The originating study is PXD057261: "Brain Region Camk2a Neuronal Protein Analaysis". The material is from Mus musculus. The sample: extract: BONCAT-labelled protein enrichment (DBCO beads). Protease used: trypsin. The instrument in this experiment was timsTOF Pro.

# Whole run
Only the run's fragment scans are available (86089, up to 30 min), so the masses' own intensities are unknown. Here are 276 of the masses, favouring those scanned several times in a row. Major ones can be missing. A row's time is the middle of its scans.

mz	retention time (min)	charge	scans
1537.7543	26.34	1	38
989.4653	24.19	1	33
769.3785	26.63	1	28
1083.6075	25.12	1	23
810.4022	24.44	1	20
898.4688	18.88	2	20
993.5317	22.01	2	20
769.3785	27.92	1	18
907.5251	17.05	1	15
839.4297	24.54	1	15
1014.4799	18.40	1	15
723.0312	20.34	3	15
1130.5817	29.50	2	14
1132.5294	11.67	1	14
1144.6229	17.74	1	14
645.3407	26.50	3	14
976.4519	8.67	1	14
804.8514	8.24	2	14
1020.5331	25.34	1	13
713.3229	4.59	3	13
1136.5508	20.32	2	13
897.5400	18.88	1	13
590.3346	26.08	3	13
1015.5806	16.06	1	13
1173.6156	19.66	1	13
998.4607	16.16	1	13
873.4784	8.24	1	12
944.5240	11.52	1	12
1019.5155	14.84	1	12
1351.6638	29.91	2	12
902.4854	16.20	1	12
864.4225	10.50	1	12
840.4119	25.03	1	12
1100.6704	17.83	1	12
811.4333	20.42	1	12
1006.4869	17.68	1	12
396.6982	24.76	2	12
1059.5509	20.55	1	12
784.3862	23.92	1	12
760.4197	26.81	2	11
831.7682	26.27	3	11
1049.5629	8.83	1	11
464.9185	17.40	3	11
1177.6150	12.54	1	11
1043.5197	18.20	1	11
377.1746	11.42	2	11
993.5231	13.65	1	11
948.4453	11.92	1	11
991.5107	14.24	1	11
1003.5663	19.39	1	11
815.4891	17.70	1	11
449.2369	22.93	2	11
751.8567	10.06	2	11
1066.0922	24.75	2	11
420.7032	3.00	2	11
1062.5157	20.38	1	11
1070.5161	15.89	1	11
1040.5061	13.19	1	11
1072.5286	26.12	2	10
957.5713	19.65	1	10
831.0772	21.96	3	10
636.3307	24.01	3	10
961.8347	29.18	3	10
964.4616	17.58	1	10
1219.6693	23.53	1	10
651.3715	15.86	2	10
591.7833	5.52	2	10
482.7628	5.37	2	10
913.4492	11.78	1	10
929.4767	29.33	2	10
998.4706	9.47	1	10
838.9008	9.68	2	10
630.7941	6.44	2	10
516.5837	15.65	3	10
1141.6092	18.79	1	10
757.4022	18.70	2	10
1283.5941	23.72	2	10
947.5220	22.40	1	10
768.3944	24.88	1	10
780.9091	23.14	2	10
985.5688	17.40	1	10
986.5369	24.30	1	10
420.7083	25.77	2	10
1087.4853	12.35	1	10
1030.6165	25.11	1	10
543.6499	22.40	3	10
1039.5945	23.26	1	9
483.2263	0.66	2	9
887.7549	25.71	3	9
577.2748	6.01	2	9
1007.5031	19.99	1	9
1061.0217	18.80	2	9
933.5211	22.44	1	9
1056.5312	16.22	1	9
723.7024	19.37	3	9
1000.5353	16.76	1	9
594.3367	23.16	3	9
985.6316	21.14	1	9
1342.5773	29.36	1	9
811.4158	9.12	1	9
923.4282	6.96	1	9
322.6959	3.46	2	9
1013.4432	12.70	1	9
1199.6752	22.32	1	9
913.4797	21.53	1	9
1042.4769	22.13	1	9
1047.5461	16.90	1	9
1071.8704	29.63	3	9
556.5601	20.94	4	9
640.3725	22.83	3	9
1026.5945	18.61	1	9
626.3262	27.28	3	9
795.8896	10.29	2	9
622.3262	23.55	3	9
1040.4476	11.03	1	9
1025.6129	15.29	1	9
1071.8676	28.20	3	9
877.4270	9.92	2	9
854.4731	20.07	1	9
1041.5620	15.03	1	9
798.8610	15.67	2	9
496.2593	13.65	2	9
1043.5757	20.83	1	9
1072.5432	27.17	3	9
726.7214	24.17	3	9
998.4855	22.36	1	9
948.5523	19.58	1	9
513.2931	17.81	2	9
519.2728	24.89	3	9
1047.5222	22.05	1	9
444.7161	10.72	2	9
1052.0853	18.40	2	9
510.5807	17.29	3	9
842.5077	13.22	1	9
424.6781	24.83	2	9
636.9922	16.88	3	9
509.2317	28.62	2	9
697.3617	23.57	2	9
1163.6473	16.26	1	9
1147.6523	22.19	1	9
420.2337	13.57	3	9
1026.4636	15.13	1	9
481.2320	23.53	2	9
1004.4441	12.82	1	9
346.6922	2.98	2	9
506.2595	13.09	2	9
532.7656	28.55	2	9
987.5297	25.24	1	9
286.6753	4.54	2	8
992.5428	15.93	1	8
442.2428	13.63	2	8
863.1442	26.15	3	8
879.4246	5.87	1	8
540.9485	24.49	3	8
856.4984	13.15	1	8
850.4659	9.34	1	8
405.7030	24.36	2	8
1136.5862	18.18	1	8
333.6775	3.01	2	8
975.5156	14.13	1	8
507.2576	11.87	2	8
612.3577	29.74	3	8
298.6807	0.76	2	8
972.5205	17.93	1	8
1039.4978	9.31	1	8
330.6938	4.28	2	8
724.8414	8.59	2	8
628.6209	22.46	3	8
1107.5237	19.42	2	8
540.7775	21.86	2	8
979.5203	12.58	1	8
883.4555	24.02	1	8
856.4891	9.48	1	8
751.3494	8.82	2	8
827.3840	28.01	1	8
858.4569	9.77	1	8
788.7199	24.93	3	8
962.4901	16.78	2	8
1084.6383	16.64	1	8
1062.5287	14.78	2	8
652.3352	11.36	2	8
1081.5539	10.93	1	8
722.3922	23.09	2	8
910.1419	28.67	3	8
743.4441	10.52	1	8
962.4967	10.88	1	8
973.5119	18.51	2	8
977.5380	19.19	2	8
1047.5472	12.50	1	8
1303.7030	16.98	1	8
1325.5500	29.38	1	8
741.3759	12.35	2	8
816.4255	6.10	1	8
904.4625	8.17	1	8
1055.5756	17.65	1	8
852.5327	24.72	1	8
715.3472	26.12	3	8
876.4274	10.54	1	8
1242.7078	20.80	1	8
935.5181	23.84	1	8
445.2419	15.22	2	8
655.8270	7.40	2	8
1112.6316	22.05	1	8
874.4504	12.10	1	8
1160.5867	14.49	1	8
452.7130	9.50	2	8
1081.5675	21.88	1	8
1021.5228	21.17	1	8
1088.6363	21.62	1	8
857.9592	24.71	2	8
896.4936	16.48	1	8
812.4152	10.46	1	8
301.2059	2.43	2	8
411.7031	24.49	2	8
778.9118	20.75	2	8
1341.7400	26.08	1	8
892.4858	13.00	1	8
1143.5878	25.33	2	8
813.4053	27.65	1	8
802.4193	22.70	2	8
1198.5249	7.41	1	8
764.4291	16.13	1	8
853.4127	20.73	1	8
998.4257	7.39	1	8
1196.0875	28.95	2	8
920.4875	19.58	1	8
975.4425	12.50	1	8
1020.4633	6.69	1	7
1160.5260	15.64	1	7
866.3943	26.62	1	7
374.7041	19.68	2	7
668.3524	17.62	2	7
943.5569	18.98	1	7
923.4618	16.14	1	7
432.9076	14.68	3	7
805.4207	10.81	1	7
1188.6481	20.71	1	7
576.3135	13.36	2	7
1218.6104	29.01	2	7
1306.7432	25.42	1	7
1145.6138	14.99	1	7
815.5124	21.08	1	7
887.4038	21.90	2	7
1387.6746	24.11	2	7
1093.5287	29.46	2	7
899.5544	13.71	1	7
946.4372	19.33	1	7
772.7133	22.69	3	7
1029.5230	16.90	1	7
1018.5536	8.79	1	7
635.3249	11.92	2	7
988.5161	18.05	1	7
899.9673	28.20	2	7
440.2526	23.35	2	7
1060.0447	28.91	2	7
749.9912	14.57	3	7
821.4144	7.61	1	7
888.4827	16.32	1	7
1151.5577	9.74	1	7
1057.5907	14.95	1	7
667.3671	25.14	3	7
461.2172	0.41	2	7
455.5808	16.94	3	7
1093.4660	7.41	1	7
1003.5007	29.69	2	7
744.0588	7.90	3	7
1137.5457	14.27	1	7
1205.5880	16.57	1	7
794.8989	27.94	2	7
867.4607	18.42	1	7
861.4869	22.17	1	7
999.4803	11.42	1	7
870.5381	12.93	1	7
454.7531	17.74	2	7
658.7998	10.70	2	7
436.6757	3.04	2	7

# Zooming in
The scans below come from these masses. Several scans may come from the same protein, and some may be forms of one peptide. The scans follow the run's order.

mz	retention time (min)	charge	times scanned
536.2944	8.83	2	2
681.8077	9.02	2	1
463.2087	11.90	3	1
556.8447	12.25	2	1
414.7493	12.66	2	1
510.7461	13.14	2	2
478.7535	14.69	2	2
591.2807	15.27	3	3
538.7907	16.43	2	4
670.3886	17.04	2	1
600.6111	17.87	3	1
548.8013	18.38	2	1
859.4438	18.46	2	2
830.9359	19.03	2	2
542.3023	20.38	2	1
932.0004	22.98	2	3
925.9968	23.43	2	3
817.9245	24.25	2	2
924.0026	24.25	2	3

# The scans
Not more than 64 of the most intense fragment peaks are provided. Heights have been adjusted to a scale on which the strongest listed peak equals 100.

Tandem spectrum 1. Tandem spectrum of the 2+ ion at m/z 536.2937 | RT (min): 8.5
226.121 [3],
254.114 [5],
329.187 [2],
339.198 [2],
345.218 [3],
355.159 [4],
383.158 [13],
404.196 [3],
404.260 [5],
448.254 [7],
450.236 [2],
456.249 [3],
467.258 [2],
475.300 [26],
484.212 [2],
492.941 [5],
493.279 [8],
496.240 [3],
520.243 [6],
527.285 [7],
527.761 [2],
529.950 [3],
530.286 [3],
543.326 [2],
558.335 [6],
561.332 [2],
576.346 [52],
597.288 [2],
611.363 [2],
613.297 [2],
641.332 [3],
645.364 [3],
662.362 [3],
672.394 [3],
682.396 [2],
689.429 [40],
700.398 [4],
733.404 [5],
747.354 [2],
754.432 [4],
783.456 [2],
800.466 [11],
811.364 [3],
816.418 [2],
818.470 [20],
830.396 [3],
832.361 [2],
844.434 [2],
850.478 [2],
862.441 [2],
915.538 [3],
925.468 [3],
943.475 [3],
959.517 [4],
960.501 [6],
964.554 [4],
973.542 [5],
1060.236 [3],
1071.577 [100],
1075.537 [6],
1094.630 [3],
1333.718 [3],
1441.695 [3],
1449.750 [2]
Plausible peptides:
1. N(-nh3)GVELTATRK: 0.70
Protein: Neuroplastin (Nptn, P97300), if the peptide is right
What each peak is:
- precursor, 1071.577
- y5, 576.346
- y6, 689.429
- y4, 475.300
- y7, 818.470
- b4, 383.158
- y7-H2O, 800.466
- precursor-H2O^2+, 527.285
- y5-H2O, 558.335
- y3, 404.260
- b3, 254.114
- a4, 355.159
- y6-NH3, 672.394
- y6^2+, 345.218
- a3, 226.121
- b5, 496.240
- b9, 925.468
- b6, 597.288

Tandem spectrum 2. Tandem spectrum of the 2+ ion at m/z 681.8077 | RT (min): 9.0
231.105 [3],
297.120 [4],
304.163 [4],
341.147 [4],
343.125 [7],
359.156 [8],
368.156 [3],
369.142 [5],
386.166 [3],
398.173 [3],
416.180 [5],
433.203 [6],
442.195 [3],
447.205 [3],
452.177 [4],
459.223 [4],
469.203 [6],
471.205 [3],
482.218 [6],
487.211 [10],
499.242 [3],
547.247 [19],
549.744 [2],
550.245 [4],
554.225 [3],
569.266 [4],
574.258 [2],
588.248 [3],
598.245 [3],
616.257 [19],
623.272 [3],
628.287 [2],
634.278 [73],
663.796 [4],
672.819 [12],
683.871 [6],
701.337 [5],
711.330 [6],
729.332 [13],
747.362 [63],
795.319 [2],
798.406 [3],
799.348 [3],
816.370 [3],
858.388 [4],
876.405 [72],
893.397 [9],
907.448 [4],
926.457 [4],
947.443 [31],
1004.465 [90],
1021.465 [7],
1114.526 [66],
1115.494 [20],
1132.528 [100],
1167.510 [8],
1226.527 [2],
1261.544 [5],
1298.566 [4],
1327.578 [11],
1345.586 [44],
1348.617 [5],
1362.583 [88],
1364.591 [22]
Plausible peptides:
1. EDKNEISENER: 0.75
What each peak is:
- y5, 634.278
- y7, 876.405
- y6, 747.362
- y4, 547.247
- b5, 616.257
- b4, 487.211
- b6-H2O, 711.330
- b4-H2O, 469.203
- y7-H2O, 858.388
- y2, 304.163
- b5-H2O, 598.245
- b7, 816.370
- b7-NH3, 799.348

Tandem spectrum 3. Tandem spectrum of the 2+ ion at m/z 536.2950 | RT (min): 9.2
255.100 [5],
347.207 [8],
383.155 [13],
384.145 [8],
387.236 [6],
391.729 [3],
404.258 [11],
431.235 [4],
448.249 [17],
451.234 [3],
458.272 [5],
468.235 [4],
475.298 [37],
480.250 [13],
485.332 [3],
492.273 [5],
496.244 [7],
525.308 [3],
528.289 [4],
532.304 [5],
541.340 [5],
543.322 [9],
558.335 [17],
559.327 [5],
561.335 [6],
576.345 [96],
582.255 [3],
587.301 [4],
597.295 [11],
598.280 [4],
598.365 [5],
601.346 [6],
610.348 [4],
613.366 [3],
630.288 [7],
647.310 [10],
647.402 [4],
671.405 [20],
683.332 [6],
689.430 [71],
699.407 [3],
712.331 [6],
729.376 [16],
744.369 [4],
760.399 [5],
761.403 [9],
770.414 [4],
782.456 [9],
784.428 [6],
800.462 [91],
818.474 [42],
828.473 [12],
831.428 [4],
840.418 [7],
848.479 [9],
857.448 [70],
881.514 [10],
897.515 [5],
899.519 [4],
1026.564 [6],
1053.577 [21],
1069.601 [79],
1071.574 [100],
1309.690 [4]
Plausible peptides:
1. N(-nh3)GVELTATRK: 0.70
Protein: Neuroplastin (Nptn, P97300), if the peptide is right
What each peak is:
- precursor, 1071.574
- y5, 576.345
- y7-H2O, 800.462
- y6, 689.430
- y7, 818.474
- y4, 475.298
- y5-H2O, 558.335
- b4, 383.155
- y3, 404.258
- b6, 597.295
- b5, 496.244
- y3-NH3, 387.236
- y5-NH3, 559.327
- y4-NH3, 458.272
- y8-H2O, 899.519

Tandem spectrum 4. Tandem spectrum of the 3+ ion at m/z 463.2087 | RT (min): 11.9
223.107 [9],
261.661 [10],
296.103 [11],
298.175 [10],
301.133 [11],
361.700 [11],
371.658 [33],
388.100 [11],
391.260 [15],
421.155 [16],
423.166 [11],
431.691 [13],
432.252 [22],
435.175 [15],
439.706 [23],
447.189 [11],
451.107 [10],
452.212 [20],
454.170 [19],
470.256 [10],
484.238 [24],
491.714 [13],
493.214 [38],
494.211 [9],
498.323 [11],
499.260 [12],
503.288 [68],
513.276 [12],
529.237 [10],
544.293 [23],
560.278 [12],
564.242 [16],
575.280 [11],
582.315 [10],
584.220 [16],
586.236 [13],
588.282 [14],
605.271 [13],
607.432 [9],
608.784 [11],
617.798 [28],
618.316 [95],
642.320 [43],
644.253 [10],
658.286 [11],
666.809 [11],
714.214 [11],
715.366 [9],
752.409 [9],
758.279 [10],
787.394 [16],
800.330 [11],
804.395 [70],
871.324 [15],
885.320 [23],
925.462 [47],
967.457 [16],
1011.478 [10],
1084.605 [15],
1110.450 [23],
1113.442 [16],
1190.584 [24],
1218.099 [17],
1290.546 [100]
Plausible peptides:
1. PYC(cam)YWDAEKR: 0.99
Protein: Aspartate aminotransferase, cytoplasmic (Got1, P05201)
What each peak is:
- y9, 1290.546
- y5, 618.316
- y6, 804.395
- y4, 503.288
- y7^2+, 484.238
- b6, 885.320
- y8-NH3, 1110.450
- y3, 432.252
- b3, 421.155
- y8^2+, 564.242
- b4, 584.220
- y7, 967.457

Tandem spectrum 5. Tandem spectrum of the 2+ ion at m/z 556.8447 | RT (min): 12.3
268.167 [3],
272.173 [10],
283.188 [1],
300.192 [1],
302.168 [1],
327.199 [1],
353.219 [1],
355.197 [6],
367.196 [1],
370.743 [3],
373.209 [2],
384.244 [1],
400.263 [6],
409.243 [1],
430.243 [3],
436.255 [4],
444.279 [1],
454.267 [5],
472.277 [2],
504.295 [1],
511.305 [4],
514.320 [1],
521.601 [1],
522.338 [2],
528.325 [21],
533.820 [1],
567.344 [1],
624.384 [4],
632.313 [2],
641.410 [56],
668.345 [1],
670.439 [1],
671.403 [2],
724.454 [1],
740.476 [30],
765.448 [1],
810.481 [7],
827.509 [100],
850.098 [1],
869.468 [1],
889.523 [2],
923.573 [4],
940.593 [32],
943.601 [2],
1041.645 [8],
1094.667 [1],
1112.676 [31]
Plausible peptides:
1. ATISVLQKPR: 0.99
Protein: Neuroplastin (Nptn, P97300)
What each peak is:
- y7, 827.509
- y5, 641.410
- y8, 940.593
- precursor, 1112.676
- y6, 740.476
- y4, 528.325
- y2, 272.173
- y9, 1041.645
- y7-NH3, 810.481
- y3, 400.263
- b4-H2O, 355.197
- b5-H2O, 454.267
- y4-NH3, 511.305
- y5-NH3, 624.384
- y8-NH3, 923.573
- y6^2+, 370.743
- b3-H2O, 268.167
- b4, 373.209
- b5, 472.277
- b6-H2O, 567.344
- int ISV, 300.192
- a5, 444.279

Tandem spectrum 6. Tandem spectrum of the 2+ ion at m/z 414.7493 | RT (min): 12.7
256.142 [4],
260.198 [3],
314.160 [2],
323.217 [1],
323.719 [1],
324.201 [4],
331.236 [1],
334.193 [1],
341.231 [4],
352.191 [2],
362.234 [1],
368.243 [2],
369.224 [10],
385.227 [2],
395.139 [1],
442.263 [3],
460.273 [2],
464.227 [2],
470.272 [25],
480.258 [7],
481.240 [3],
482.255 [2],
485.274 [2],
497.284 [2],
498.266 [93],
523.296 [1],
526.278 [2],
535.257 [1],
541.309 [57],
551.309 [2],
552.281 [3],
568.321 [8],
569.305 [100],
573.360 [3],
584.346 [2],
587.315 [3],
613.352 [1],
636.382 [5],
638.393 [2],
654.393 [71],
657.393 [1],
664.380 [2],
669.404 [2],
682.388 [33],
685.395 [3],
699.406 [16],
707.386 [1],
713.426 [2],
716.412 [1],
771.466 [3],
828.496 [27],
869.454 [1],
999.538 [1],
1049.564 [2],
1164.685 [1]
Plausible peptides:
1. (fo)-ARLEALK: 0.85
Protein: Aspartate aminotransferase, cytoplasmic (Got1, P05201)
What each peak is:
- b5, 569.305
- b4, 498.266
- a6, 654.393
- a5, 541.309
- b6, 682.388
- precursor, 828.496
- a4, 470.272
- b3, 369.224
- b4-H2O, 480.258
- b2, 256.142
- a3, 341.231
- b5-NH3, 552.281
- y2, 260.198
- b4-NH3, 481.240
- y5, 573.360
- y4-H2O, 442.263
- b6-H2O, 664.380
- y4, 460.273
- y3, 331.236

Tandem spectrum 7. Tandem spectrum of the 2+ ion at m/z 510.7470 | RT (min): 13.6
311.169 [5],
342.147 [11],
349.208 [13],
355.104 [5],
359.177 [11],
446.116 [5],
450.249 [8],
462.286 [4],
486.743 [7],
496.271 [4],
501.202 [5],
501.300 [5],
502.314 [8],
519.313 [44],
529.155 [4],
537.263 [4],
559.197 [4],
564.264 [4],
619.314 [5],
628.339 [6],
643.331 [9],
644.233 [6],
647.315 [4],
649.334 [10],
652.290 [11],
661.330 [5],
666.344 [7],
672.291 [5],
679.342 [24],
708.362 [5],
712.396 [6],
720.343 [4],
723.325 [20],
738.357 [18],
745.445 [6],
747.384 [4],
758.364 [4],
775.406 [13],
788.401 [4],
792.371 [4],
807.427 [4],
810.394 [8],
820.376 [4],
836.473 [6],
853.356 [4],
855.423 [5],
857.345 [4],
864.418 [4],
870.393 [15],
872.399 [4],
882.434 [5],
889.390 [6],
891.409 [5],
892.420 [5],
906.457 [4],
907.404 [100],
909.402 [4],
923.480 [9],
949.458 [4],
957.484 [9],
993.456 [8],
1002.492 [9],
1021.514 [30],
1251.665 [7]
Plausible peptides:
1. IN(-nh3)MC(cam)GLTTK: 0.75
Protein: Aspartate aminotransferase, cytoplasmic (Got1, P05201), if the peptide is right
What each peak is:
- y8, 907.404
- y5, 519.313
- y6, 679.342
- y3, 349.208
- b3, 342.147
- y7, 810.394
- y8-H2O, 889.390
- y5-H2O, 501.300
- int N(-nh3)MC(cam)G, 446.116
- y6-H2O, 661.330
- b6, 672.291
- y7-H2O, 792.371
- b8-NH3, 857.345
- b5, 559.197
- y4, 462.286

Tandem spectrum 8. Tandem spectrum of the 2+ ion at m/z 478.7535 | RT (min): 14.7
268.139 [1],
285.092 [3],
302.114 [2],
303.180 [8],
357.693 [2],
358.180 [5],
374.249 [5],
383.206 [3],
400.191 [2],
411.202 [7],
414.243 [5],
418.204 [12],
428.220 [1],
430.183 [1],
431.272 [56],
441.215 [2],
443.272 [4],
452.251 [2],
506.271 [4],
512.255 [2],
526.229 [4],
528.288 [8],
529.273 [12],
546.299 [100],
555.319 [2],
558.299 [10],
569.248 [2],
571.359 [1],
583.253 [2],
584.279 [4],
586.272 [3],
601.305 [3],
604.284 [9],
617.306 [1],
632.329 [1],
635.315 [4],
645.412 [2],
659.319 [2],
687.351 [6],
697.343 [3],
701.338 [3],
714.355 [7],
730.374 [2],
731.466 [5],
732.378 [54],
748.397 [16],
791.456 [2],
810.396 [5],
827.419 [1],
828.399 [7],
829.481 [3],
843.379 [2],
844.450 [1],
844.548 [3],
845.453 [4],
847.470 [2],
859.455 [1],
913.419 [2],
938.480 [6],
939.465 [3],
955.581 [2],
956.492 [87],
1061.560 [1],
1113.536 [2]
Plausible peptides:
1. (pyro)-QLWDGARK: 0.99
Protein: Neuroplastin (Nptn, P97300)
What each peak is:
- y5, 546.299
- precursor, 956.492
- y4, 431.272
- y6, 732.378
- y5-NH3, 529.273
- y5-H2O, 528.288
- b3, 411.202
- b7, 810.396
- y6-NH3^2+, 358.180
- y3, 374.249
- y4-NH3, 414.243
- b4, 526.229
- a3, 383.206
- int DGAR, 400.191
- int WD, 302.114
- b5, 583.253

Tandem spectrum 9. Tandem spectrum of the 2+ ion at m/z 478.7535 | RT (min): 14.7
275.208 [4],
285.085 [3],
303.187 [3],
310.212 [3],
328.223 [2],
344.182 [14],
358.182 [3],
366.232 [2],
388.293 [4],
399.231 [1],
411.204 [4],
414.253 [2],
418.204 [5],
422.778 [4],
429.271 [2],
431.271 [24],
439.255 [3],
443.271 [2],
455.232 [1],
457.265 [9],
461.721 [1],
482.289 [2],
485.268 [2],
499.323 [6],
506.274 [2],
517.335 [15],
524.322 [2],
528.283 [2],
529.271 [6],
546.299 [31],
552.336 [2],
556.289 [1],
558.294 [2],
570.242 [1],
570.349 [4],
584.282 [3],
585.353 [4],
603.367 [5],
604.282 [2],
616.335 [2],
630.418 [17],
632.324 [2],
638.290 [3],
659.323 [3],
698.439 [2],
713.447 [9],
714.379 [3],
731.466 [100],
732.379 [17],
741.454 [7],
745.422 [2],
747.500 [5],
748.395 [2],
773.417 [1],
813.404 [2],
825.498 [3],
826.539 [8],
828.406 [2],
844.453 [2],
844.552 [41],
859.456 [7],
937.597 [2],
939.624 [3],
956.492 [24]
Same precursor as scan 8 and at about the same time. Recurring here: that scan's b3, y4, y5 and y6.
Plausible peptides:
1. (pyro)-QLWDGARK: 0.90
Protein: Neuroplastin (Nptn, P97300)
What each peak is:
- y5, 546.299
- y4, 431.271
- precursor, 956.492
- y6, 732.379
- y5-NH3, 529.271
- b3, 411.204
- y6-H2O, 714.379
- y6-NH3^2+, 358.182
- y4-NH3, 414.253
- y5-H2O, 528.283
Further peaks fit a co-eluting peptide: ILTIEIKK (2+), giving y2 275.208, b3 328.223, y3 388.293, y4 517.335, b5 570.349, y5 630.418, y6 731.466, y7 844.552

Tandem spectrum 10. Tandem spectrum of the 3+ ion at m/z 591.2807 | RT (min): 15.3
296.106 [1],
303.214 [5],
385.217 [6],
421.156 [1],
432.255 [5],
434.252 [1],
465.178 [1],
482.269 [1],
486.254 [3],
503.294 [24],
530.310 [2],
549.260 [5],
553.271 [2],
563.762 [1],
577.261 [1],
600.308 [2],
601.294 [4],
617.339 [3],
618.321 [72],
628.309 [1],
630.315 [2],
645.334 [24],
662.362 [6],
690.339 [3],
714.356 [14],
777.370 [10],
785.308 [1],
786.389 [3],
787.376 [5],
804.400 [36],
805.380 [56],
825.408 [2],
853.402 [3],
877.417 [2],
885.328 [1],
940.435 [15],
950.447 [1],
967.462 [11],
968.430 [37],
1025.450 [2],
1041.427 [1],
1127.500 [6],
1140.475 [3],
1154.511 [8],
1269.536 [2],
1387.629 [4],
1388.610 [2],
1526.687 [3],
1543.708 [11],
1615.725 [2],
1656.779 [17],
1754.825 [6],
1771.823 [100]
Relative to scan 4, the neutral mass is about 384.22 Da heavier. The peaks in common include that scan's y3, y4, y5, y6 and y7. Shifted by that mass: that scan's b4 to 968.430 (b7 here), b6 to 1269.536 (b9 here).
Plausible peptides:
1. DIRPYC(cam)YWDAEKR: 0.99
Protein: Aspartate aminotransferase, cytoplasmic (Got1, P05201)
What each peak is:
- precursor, 1771.823
- y5, 618.321
- b7, 968.430
- y6, 804.400
- y4, 503.294
- b5, 645.334
- y12, 1656.779
- a7, 940.435
- y7, 967.462
- y11, 1543.708
- b8, 1154.511
- y8, 1127.500
- b3, 385.217
- y2, 303.214
- y6-NH3, 787.376
- y3, 432.255
- y10, 1387.629
- y5-NH3, 601.294
- a5, 617.339
- y11-NH3, 1526.687
- y6-H2O, 786.389
- y5-H2O, 600.308
- b9, 1269.536
- int IRPY, 530.310
- int YWD, 465.178
- y7-NH3, 950.447
- b4, 482.269
- b5-NH3, 628.309
- int PYC(cam), 421.156
- int PYC(cam)YWD, 885.328

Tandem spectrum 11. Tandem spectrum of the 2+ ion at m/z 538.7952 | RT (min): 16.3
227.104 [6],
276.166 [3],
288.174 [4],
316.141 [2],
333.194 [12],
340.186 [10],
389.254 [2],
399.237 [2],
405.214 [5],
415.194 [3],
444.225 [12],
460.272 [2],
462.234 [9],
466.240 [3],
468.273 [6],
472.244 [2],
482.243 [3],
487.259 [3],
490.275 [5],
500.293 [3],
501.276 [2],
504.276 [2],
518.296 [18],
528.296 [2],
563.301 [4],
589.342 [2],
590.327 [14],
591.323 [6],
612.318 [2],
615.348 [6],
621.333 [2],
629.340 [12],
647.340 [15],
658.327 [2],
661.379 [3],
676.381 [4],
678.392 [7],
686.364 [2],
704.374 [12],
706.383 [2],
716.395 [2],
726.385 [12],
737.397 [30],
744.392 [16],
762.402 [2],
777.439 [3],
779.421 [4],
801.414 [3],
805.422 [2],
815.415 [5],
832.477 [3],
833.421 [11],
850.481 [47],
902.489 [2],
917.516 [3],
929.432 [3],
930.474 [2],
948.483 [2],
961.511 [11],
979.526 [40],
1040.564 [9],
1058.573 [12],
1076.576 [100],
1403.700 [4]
Plausible peptides:
1. PELFKEWK: 0.99
Protein: Aspartate aminotransferase, cytoplasmic (Got1, P05201)
What each peak is:
- precursor, 1076.576
- y6, 850.481
- y7, 979.526
- y5, 737.397
- int ELFK, 518.296
- b6, 744.392
- y4, 590.327
- b6-H2O, 726.385
- y2, 333.194
- y3-H2O, 444.225
- y7-H2O, 961.511
- b3, 340.186
- y3, 462.234
- b2, 227.104
- b5, 615.348
- int FKE, 405.214
- b4, 487.259
- y6-H2O, 832.477
- b7, 930.474
- int LFK, 389.254
- a6, 716.395

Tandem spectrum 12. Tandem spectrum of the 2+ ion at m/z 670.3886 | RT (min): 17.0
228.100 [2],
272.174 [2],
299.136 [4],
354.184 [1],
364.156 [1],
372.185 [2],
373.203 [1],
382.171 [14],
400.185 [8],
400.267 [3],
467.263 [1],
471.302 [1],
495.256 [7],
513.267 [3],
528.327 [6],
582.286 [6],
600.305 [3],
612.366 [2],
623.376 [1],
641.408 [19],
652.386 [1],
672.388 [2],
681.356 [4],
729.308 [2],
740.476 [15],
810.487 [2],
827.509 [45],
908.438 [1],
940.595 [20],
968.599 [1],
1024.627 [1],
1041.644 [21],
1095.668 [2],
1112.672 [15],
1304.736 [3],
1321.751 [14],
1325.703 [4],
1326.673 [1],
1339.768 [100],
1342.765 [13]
Compared with scan 5, the neutral mass is about 227.09 Da heavier. Recurring here: scan 5's y2, y3, y4, y5, y6, y7, y8 and y9. Moved by the same mass: that scan's b4 to 600.305 (b6 here).
Plausible peptides:
1. (fo)-AQATISVLQKPR: 0.85
Protein: Neuroplastin (Nptn, P97300)
What each peak is:
- precursor, 1339.768
- y7, 827.509
- y9, 1041.644
- y8, 940.595
- y5, 641.408
- y10, 1112.672
- y6, 740.476
- b4-H2O, 382.171
- b4, 400.185
- b5-H2O, 495.256
- b6-H2O, 582.286
- y4, 528.327
- b3, 299.136
- b7-H2O, 681.356
- b5, 513.267
- y3, 400.267
- b6, 600.305
- y7-NH3, 810.487
- y2, 272.174
- y11-NH3^2+, 612.366
- y10-NH3, 1095.668
- b2, 228.100
- y9-NH3, 1024.627

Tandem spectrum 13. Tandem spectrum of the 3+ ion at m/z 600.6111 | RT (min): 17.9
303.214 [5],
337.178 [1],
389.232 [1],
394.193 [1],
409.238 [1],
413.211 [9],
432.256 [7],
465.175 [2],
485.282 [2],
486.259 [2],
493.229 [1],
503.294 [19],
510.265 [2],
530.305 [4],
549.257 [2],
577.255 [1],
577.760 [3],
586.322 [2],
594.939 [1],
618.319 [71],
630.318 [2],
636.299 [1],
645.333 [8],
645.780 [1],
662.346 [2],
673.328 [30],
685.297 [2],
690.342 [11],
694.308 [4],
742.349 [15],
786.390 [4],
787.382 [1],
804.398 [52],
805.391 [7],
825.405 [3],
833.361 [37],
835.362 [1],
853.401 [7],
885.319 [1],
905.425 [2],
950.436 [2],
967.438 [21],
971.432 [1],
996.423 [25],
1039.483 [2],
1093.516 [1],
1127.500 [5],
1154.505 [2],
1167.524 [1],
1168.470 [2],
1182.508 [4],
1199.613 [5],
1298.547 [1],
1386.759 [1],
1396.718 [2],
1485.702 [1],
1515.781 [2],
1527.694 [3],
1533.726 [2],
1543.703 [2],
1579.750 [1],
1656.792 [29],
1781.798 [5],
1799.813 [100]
Compared with scan 10, the neutral mass is about 27.99 Da heavier. Recurring here: that scan's y2, y3, y4, y5, y6, y8, y11 and y12. Moved by the same mass: that scan's b3 to 413.211, b4 to 510.265, b5 to 673.328, b7 to 996.423, b8 to 1182.508.
Plausible peptides:
1. (fo)-DIRPYC(cam)YWDAEKR: 0.85
Protein: Aspartate aminotransferase, cytoplasmic (Got1, P05201)
What each peak is:
- precursor, 1799.813
- y5, 618.319
- y6, 804.398
- b6, 833.361
- b5, 673.328
- y12, 1656.792
- b7, 996.423
- y4, 503.294
- b3, 413.211
- a5, 645.333
- y3, 432.256
- y2, 303.214
- y8, 1127.500
- y10^2+, 694.308
- b8, 1182.508
- y6-H2O, 786.390
- int IRPY, 530.305
- y4-H2O, 485.282
- y11, 1543.703
- y10-H2O^2+, 685.297
- int YWD, 465.175
- a8, 1154.505
- b4, 510.265
- y7-NH3, 950.436
- y6-NH3^2+, 394.193
- precursor-NH3^3+, 594.939
- int RPYC(cam), 577.255
- int PYC(cam)YWD, 885.319
- y9^2+, 645.780
- y6-NH3, 787.382

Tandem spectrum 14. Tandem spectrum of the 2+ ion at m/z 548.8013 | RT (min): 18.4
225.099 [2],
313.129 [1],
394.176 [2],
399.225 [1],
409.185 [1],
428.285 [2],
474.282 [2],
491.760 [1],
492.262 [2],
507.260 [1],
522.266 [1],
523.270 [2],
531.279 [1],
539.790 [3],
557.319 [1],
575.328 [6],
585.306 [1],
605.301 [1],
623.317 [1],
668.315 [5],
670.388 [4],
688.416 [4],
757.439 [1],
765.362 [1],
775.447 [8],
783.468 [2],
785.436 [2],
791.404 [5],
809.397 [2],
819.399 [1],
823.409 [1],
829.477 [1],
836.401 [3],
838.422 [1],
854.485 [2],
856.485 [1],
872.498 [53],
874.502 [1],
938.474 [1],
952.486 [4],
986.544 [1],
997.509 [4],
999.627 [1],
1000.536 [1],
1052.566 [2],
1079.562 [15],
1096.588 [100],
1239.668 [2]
Plausible peptides: no reliable match

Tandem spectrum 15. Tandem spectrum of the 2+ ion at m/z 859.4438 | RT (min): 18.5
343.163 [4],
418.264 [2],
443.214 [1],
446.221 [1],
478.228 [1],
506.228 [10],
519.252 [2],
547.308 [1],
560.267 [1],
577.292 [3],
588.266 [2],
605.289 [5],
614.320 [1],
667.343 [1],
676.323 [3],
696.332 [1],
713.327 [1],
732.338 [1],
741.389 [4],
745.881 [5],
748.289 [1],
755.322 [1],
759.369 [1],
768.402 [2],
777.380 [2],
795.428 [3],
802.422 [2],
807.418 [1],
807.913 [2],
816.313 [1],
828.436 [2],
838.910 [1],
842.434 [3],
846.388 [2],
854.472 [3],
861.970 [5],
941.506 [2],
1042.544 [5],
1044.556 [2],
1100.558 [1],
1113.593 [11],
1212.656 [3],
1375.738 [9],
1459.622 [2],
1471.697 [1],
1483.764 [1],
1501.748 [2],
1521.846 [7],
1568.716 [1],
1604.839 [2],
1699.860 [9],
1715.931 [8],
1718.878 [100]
Plausible peptides:
1. NLDYVATSIH(cam)EAVTK: 0.75
Protein: Aspartate aminotransferase, cytoplasmic (Got1, P05201), if the peptide is right
What each peak is:
- y10, 1113.593
- b4, 506.228
- y12, 1375.738
- b5, 605.289
- y13^2+, 745.881
- y9, 1042.544
- b3, 343.163
- y6, 741.389
- y11, 1212.656
- b6, 676.323
- y7, 854.472
- b10-H2O^2+, 577.292
- y8, 941.506
- b8-H2O, 846.388
- y4, 418.264
- b5-NH3, 588.266
- b7, 777.380
- y14^2+, 802.422
- y5, 547.308
- b7-H2O, 759.369
- a4, 478.228

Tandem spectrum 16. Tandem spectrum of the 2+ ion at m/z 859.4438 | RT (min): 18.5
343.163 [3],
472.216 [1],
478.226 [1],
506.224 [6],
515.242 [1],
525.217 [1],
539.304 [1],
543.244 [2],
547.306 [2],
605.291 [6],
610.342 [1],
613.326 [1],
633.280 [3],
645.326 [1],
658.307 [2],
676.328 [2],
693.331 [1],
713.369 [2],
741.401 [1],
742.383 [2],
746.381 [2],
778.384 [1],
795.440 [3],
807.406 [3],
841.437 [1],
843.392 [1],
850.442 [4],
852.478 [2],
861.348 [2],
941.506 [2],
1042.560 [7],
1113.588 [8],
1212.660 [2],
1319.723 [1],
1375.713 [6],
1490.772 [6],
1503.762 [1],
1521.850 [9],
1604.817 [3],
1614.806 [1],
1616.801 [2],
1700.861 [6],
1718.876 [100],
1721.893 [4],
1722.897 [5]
Plausible peptides:
1. NLDYVATSIH(cam)EAVTK: 0.90
Protein: Aspartate aminotransferase, cytoplasmic (Got1, P05201)
What each peak is:
- y10, 1113.588
- y9, 1042.560
- b4, 506.224
- b5, 605.291
- y12, 1375.713
- y13, 1490.772
- precursor-H2O^2+, 850.442
- b3, 343.163
- y5, 547.306
- b6, 676.328
- y8, 941.506
- b6-H2O, 658.307
- y11, 1212.660
- a4, 478.226
- y6, 741.401

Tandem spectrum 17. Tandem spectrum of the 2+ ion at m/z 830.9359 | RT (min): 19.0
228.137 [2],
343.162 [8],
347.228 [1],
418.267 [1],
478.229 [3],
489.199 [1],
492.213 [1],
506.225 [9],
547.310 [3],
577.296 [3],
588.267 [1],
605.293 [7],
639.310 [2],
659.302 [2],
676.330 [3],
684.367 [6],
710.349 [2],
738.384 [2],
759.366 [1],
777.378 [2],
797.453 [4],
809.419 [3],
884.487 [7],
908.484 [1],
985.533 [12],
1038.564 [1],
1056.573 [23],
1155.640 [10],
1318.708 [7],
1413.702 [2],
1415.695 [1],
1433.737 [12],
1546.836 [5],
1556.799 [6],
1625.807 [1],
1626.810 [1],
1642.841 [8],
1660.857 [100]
Compared with scan 16, this peptide measures about 57.02 Da lighter. Recurring here: that scan's b3, b4, b5, b6 and y5. Shifted by that mass: scan 16's y8 to 884.487, y9 to 985.533, y10 to 1056.573, y11 to 1155.640, y12 to 1318.708.
Plausible peptides:
1. NLDYVATSIHEAVTK: 0.99
Protein: Aspartate aminotransferase, cytoplasmic (Got1, P05201)
What each peak is:
- precursor, 1660.857
- y10, 1056.573
- y13, 1433.737
- y9, 985.533
- y11, 1155.640
- b4, 506.225
- b3, 343.162
- y12, 1318.708
- b5, 605.293
- y8, 884.487
- y6, 684.367
- y7, 797.453
- b6, 676.330
- a5, 577.296
- y5, 547.310
- a4, 478.229
- b2, 228.137
- b7, 777.378
- b6-NH3, 659.302
- b13, 1413.702
- y10-H2O, 1038.564
- y4, 418.267
- b5-NH3, 588.267
- b4-NH3, 489.199
- b7-H2O, 759.366
- y3, 347.228

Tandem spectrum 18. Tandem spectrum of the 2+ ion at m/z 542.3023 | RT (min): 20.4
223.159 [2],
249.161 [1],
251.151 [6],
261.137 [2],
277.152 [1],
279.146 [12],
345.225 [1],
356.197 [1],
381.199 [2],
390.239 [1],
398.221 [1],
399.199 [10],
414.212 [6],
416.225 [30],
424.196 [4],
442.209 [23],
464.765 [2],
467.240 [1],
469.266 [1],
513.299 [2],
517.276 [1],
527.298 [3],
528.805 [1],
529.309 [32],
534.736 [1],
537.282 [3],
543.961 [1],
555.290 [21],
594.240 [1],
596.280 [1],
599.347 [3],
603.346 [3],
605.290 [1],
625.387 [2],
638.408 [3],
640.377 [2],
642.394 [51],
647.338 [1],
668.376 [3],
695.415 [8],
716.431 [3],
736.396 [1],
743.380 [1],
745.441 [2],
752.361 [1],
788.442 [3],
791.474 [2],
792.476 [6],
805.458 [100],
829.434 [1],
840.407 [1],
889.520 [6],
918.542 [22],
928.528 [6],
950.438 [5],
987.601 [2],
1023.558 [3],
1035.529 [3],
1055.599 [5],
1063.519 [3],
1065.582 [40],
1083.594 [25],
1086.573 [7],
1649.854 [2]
Plausible peptides:
1. (fo)-HIYLLPSGR: 0.80
Protein: Aspartate aminotransferase, cytoplasmic (Got1, P05201), if the peptide is right
What each peak is:
- y7, 805.458
- y6, 642.394
- y5, 529.309
- y4, 416.225
- precursor, 1083.594
- b3, 442.209
- y8, 918.542
- b4, 555.290
- b2, 279.146
- y4-NH3, 399.199
- a2, 251.151
- a3, 414.212
- b3-H2O, 424.196
- b5, 668.376
- b4-H2O, 537.282
- a4, 527.298
- b2-H2O, 261.137
- int IYL, 390.239

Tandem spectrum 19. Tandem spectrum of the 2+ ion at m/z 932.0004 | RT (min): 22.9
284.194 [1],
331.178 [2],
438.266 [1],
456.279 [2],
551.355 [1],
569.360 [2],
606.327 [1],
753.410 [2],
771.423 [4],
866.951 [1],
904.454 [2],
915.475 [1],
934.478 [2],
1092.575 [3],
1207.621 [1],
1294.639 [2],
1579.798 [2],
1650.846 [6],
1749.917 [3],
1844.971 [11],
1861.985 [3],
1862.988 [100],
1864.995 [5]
Plausible peptides:
1. IVAATLSDPELFKEW(ox)K: 0.70
Protein: Aspartate aminotransferase, cytoplasmic (Got1, P05201), if the peptide is right
What each peak is:
- precursor, 1862.988
- y14, 1650.846
- b8, 771.423
- y8, 1092.575
- y15, 1749.917
- y2-H2O, 331.178
- y13, 1579.798
- b8-H2O, 753.410
- b6, 569.360
- b5, 456.279
- y10, 1294.639
- b6-H2O, 551.355
- y9, 1207.621
- b3, 284.194
- y15-NH3^2+, 866.951
- y4, 606.327
- b5-H2O, 438.266

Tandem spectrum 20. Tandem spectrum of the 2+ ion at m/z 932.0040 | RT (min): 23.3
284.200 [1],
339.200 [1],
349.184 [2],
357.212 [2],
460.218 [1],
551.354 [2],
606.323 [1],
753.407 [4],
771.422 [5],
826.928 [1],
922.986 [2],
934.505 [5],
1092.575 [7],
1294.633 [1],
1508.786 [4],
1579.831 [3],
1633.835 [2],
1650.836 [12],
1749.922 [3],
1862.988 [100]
Plausible peptides:
1. IVAATLSDPELFKEW(ox)K: 0.75
Protein: Aspartate aminotransferase, cytoplasmic (Got1, P05201), if the peptide is right
What each peak is:
- precursor, 1862.988
- y14, 1650.836
- y8, 1092.575
- b8, 771.422
- y5, 753.407
- y12, 1508.786
- y13, 1579.831
- y15, 1749.922
- y14-NH3, 1633.835
- int AATL, 357.212
- precursor-H2O^2+, 922.986
- b6-H2O, 551.354
- y2, 349.184
- y10, 1294.633
- y4, 606.323
- y3-H2O, 460.218
- b3, 284.200

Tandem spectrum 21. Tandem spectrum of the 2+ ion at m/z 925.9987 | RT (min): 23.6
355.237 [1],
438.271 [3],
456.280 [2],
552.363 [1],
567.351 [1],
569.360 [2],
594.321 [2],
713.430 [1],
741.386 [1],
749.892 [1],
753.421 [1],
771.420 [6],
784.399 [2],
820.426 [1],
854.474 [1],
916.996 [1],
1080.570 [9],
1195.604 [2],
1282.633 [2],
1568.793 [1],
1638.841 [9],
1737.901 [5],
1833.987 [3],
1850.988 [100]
Plausible peptides:
1. IVAATLSDPELFKEW(kyn)K: 0.85
Protein: Aspartate aminotransferase, cytoplasmic (Got1, P05201)
What each peak is:
- precursor, 1850.988
- y14, 1638.841
- y8, 1080.570
- b8, 771.420
- y15, 1737.901
- b5-H2O, 438.271
- y4, 594.321
- b6, 569.360
- b5, 456.280
- y13^2+, 784.399
- y9, 1195.604
- y10, 1282.633
- precursor-H2O^2+, 916.996
- y6, 854.474
- b8-H2O, 753.421
- y5, 741.386
- b4, 355.237

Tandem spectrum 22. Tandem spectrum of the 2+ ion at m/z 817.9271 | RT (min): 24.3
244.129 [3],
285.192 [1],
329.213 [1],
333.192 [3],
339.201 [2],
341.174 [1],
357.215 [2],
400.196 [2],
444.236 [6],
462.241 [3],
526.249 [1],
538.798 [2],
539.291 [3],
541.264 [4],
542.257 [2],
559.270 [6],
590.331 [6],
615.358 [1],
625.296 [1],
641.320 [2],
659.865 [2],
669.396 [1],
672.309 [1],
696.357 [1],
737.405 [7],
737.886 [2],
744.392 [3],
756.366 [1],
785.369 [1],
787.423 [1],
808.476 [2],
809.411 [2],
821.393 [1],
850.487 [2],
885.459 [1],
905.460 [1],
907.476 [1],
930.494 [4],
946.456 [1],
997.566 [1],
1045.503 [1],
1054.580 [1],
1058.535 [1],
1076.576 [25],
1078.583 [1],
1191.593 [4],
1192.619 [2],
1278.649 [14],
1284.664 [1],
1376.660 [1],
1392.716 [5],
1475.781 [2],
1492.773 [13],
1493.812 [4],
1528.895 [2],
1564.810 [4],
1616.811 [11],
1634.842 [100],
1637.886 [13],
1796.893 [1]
Compared with scan 11, this peptide measures about 558.26 Da heavier. Shared peaks include scan 11's y2, y3, y4, y5 and y6. Moved by the same mass: scan 11's b2 to 785.369 (b8 here), b4 to 1045.503 (b10 here).
Plausible peptides:
1. AATLSDPELFKEWK: 0.99
Protein: Aspartate aminotransferase, cytoplasmic (Got1, P05201)
What each peak is:
- precursor, 1634.842
- y8, 1076.576
- y10, 1278.649
- y12, 1492.773
- y5, 737.405
- b6, 559.270
- y4, 590.331
- b6-H2O, 541.264
- y9, 1191.593
- y3, 462.241
- b3, 244.129
- int PELFKE, 744.392
- y2, 333.192
- y12-H2O^2+, 737.886
- b4, 357.215
- precursor-NH3^2+, 809.411
- b4-H2O, 339.201
- y6, 850.487
- y8^2+, 538.798
- b8, 785.369
- b10, 1045.503
- y11^2+, 696.357
- b12-H2O, 1284.664

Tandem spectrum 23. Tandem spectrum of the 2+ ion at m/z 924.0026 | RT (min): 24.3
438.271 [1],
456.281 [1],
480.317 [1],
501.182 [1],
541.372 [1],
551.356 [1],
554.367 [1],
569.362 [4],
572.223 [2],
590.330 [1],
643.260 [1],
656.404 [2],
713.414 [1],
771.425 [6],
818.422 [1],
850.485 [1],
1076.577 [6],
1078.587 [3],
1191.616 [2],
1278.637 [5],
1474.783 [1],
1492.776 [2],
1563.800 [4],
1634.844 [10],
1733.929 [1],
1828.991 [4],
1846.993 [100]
Compared with scan 21, this peptide measures about 3.99 Da lighter. Recurring here: that scan's b5, b6 and b8. Moved by the same mass: scan 21's y4 to 590.330, y6 to 850.485, y8 to 1076.577, y9 to 1191.616, y10 to 1278.637.
Plausible peptides:
1. IVAATLSDPELFKEWK: 0.99
Protein: Aspartate aminotransferase, cytoplasmic (Got1, P05201)
What each peak is:
- precursor, 1846.993
- y14, 1634.844
- b8, 771.425
- y8, 1076.577
- y10, 1278.637
- y13, 1563.800
- b6, 569.362
- y12, 1492.776
- y9, 1191.616
- b7, 656.404
- a6, 541.372
- y15, 1733.929
- b5-H2O, 438.271
- b5, 456.281
- b6-H2O, 551.356
- y12-H2O, 1474.783
- y4, 590.330
- y6, 850.485

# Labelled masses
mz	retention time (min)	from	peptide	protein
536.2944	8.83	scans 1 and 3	N(-nh3)GVELTATRK (uncertain)	Nptn, if the peptide is right
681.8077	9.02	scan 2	EDKNEISENER (uncertain)	-
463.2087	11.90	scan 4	PYC(cam)YWDAEKR	Got1
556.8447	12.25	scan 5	ATISVLQKPR	Nptn
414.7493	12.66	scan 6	(fo)-ARLEALK	Got1
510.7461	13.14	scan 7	IN(-nh3)MC(cam)GLTTK (uncertain)	Got1, if the peptide is right
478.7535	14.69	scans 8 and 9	(pyro)-QLWDGARK	Nptn
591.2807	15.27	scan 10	DIRPYC(cam)YWDAEKR	Got1
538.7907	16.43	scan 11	PELFKEWK	Got1
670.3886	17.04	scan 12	(fo)-AQATISVLQKPR	Nptn
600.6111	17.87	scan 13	(fo)-DIRPYC(cam)YWDAEKR	Got1
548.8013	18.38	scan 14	unknown	-
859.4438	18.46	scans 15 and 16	NLDYVATSIH(cam)EAVTK	Got1
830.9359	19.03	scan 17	NLDYVATSIHEAVTK	Got1
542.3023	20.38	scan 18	(fo)-HIYLLPSGR (uncertain)	Got1, if the peptide is right
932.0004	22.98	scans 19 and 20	IVAATLSDPELFKEW(ox)K (uncertain)	Got1, if the peptide is right
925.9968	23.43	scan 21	IVAATLSDPELFKEW(kyn)K	Got1
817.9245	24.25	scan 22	AATLSDPELFKEWK	Got1
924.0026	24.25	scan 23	IVAATLSDPELFKEWK	Got1

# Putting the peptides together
- Scans 4, 6, 10, 11, 13, 16, 17, 21, 22 and 23: 7 peptides of Aspartate aminotransferase, cytoplasmic (Got1, P05201). These scans cover residues 155-167, 306-321, 340-346 and 397-411 of its 413 residues. Scans 7, 15, 18, 19 and 20 may belong here too.
- Scans 5, 8, 9 and 12: 3 peptides of Neuroplastin (Nptn, P97300). These scans cover residues 77-84 and 138-149 of its 397 residues. Scans 1 and 3 may belong here too.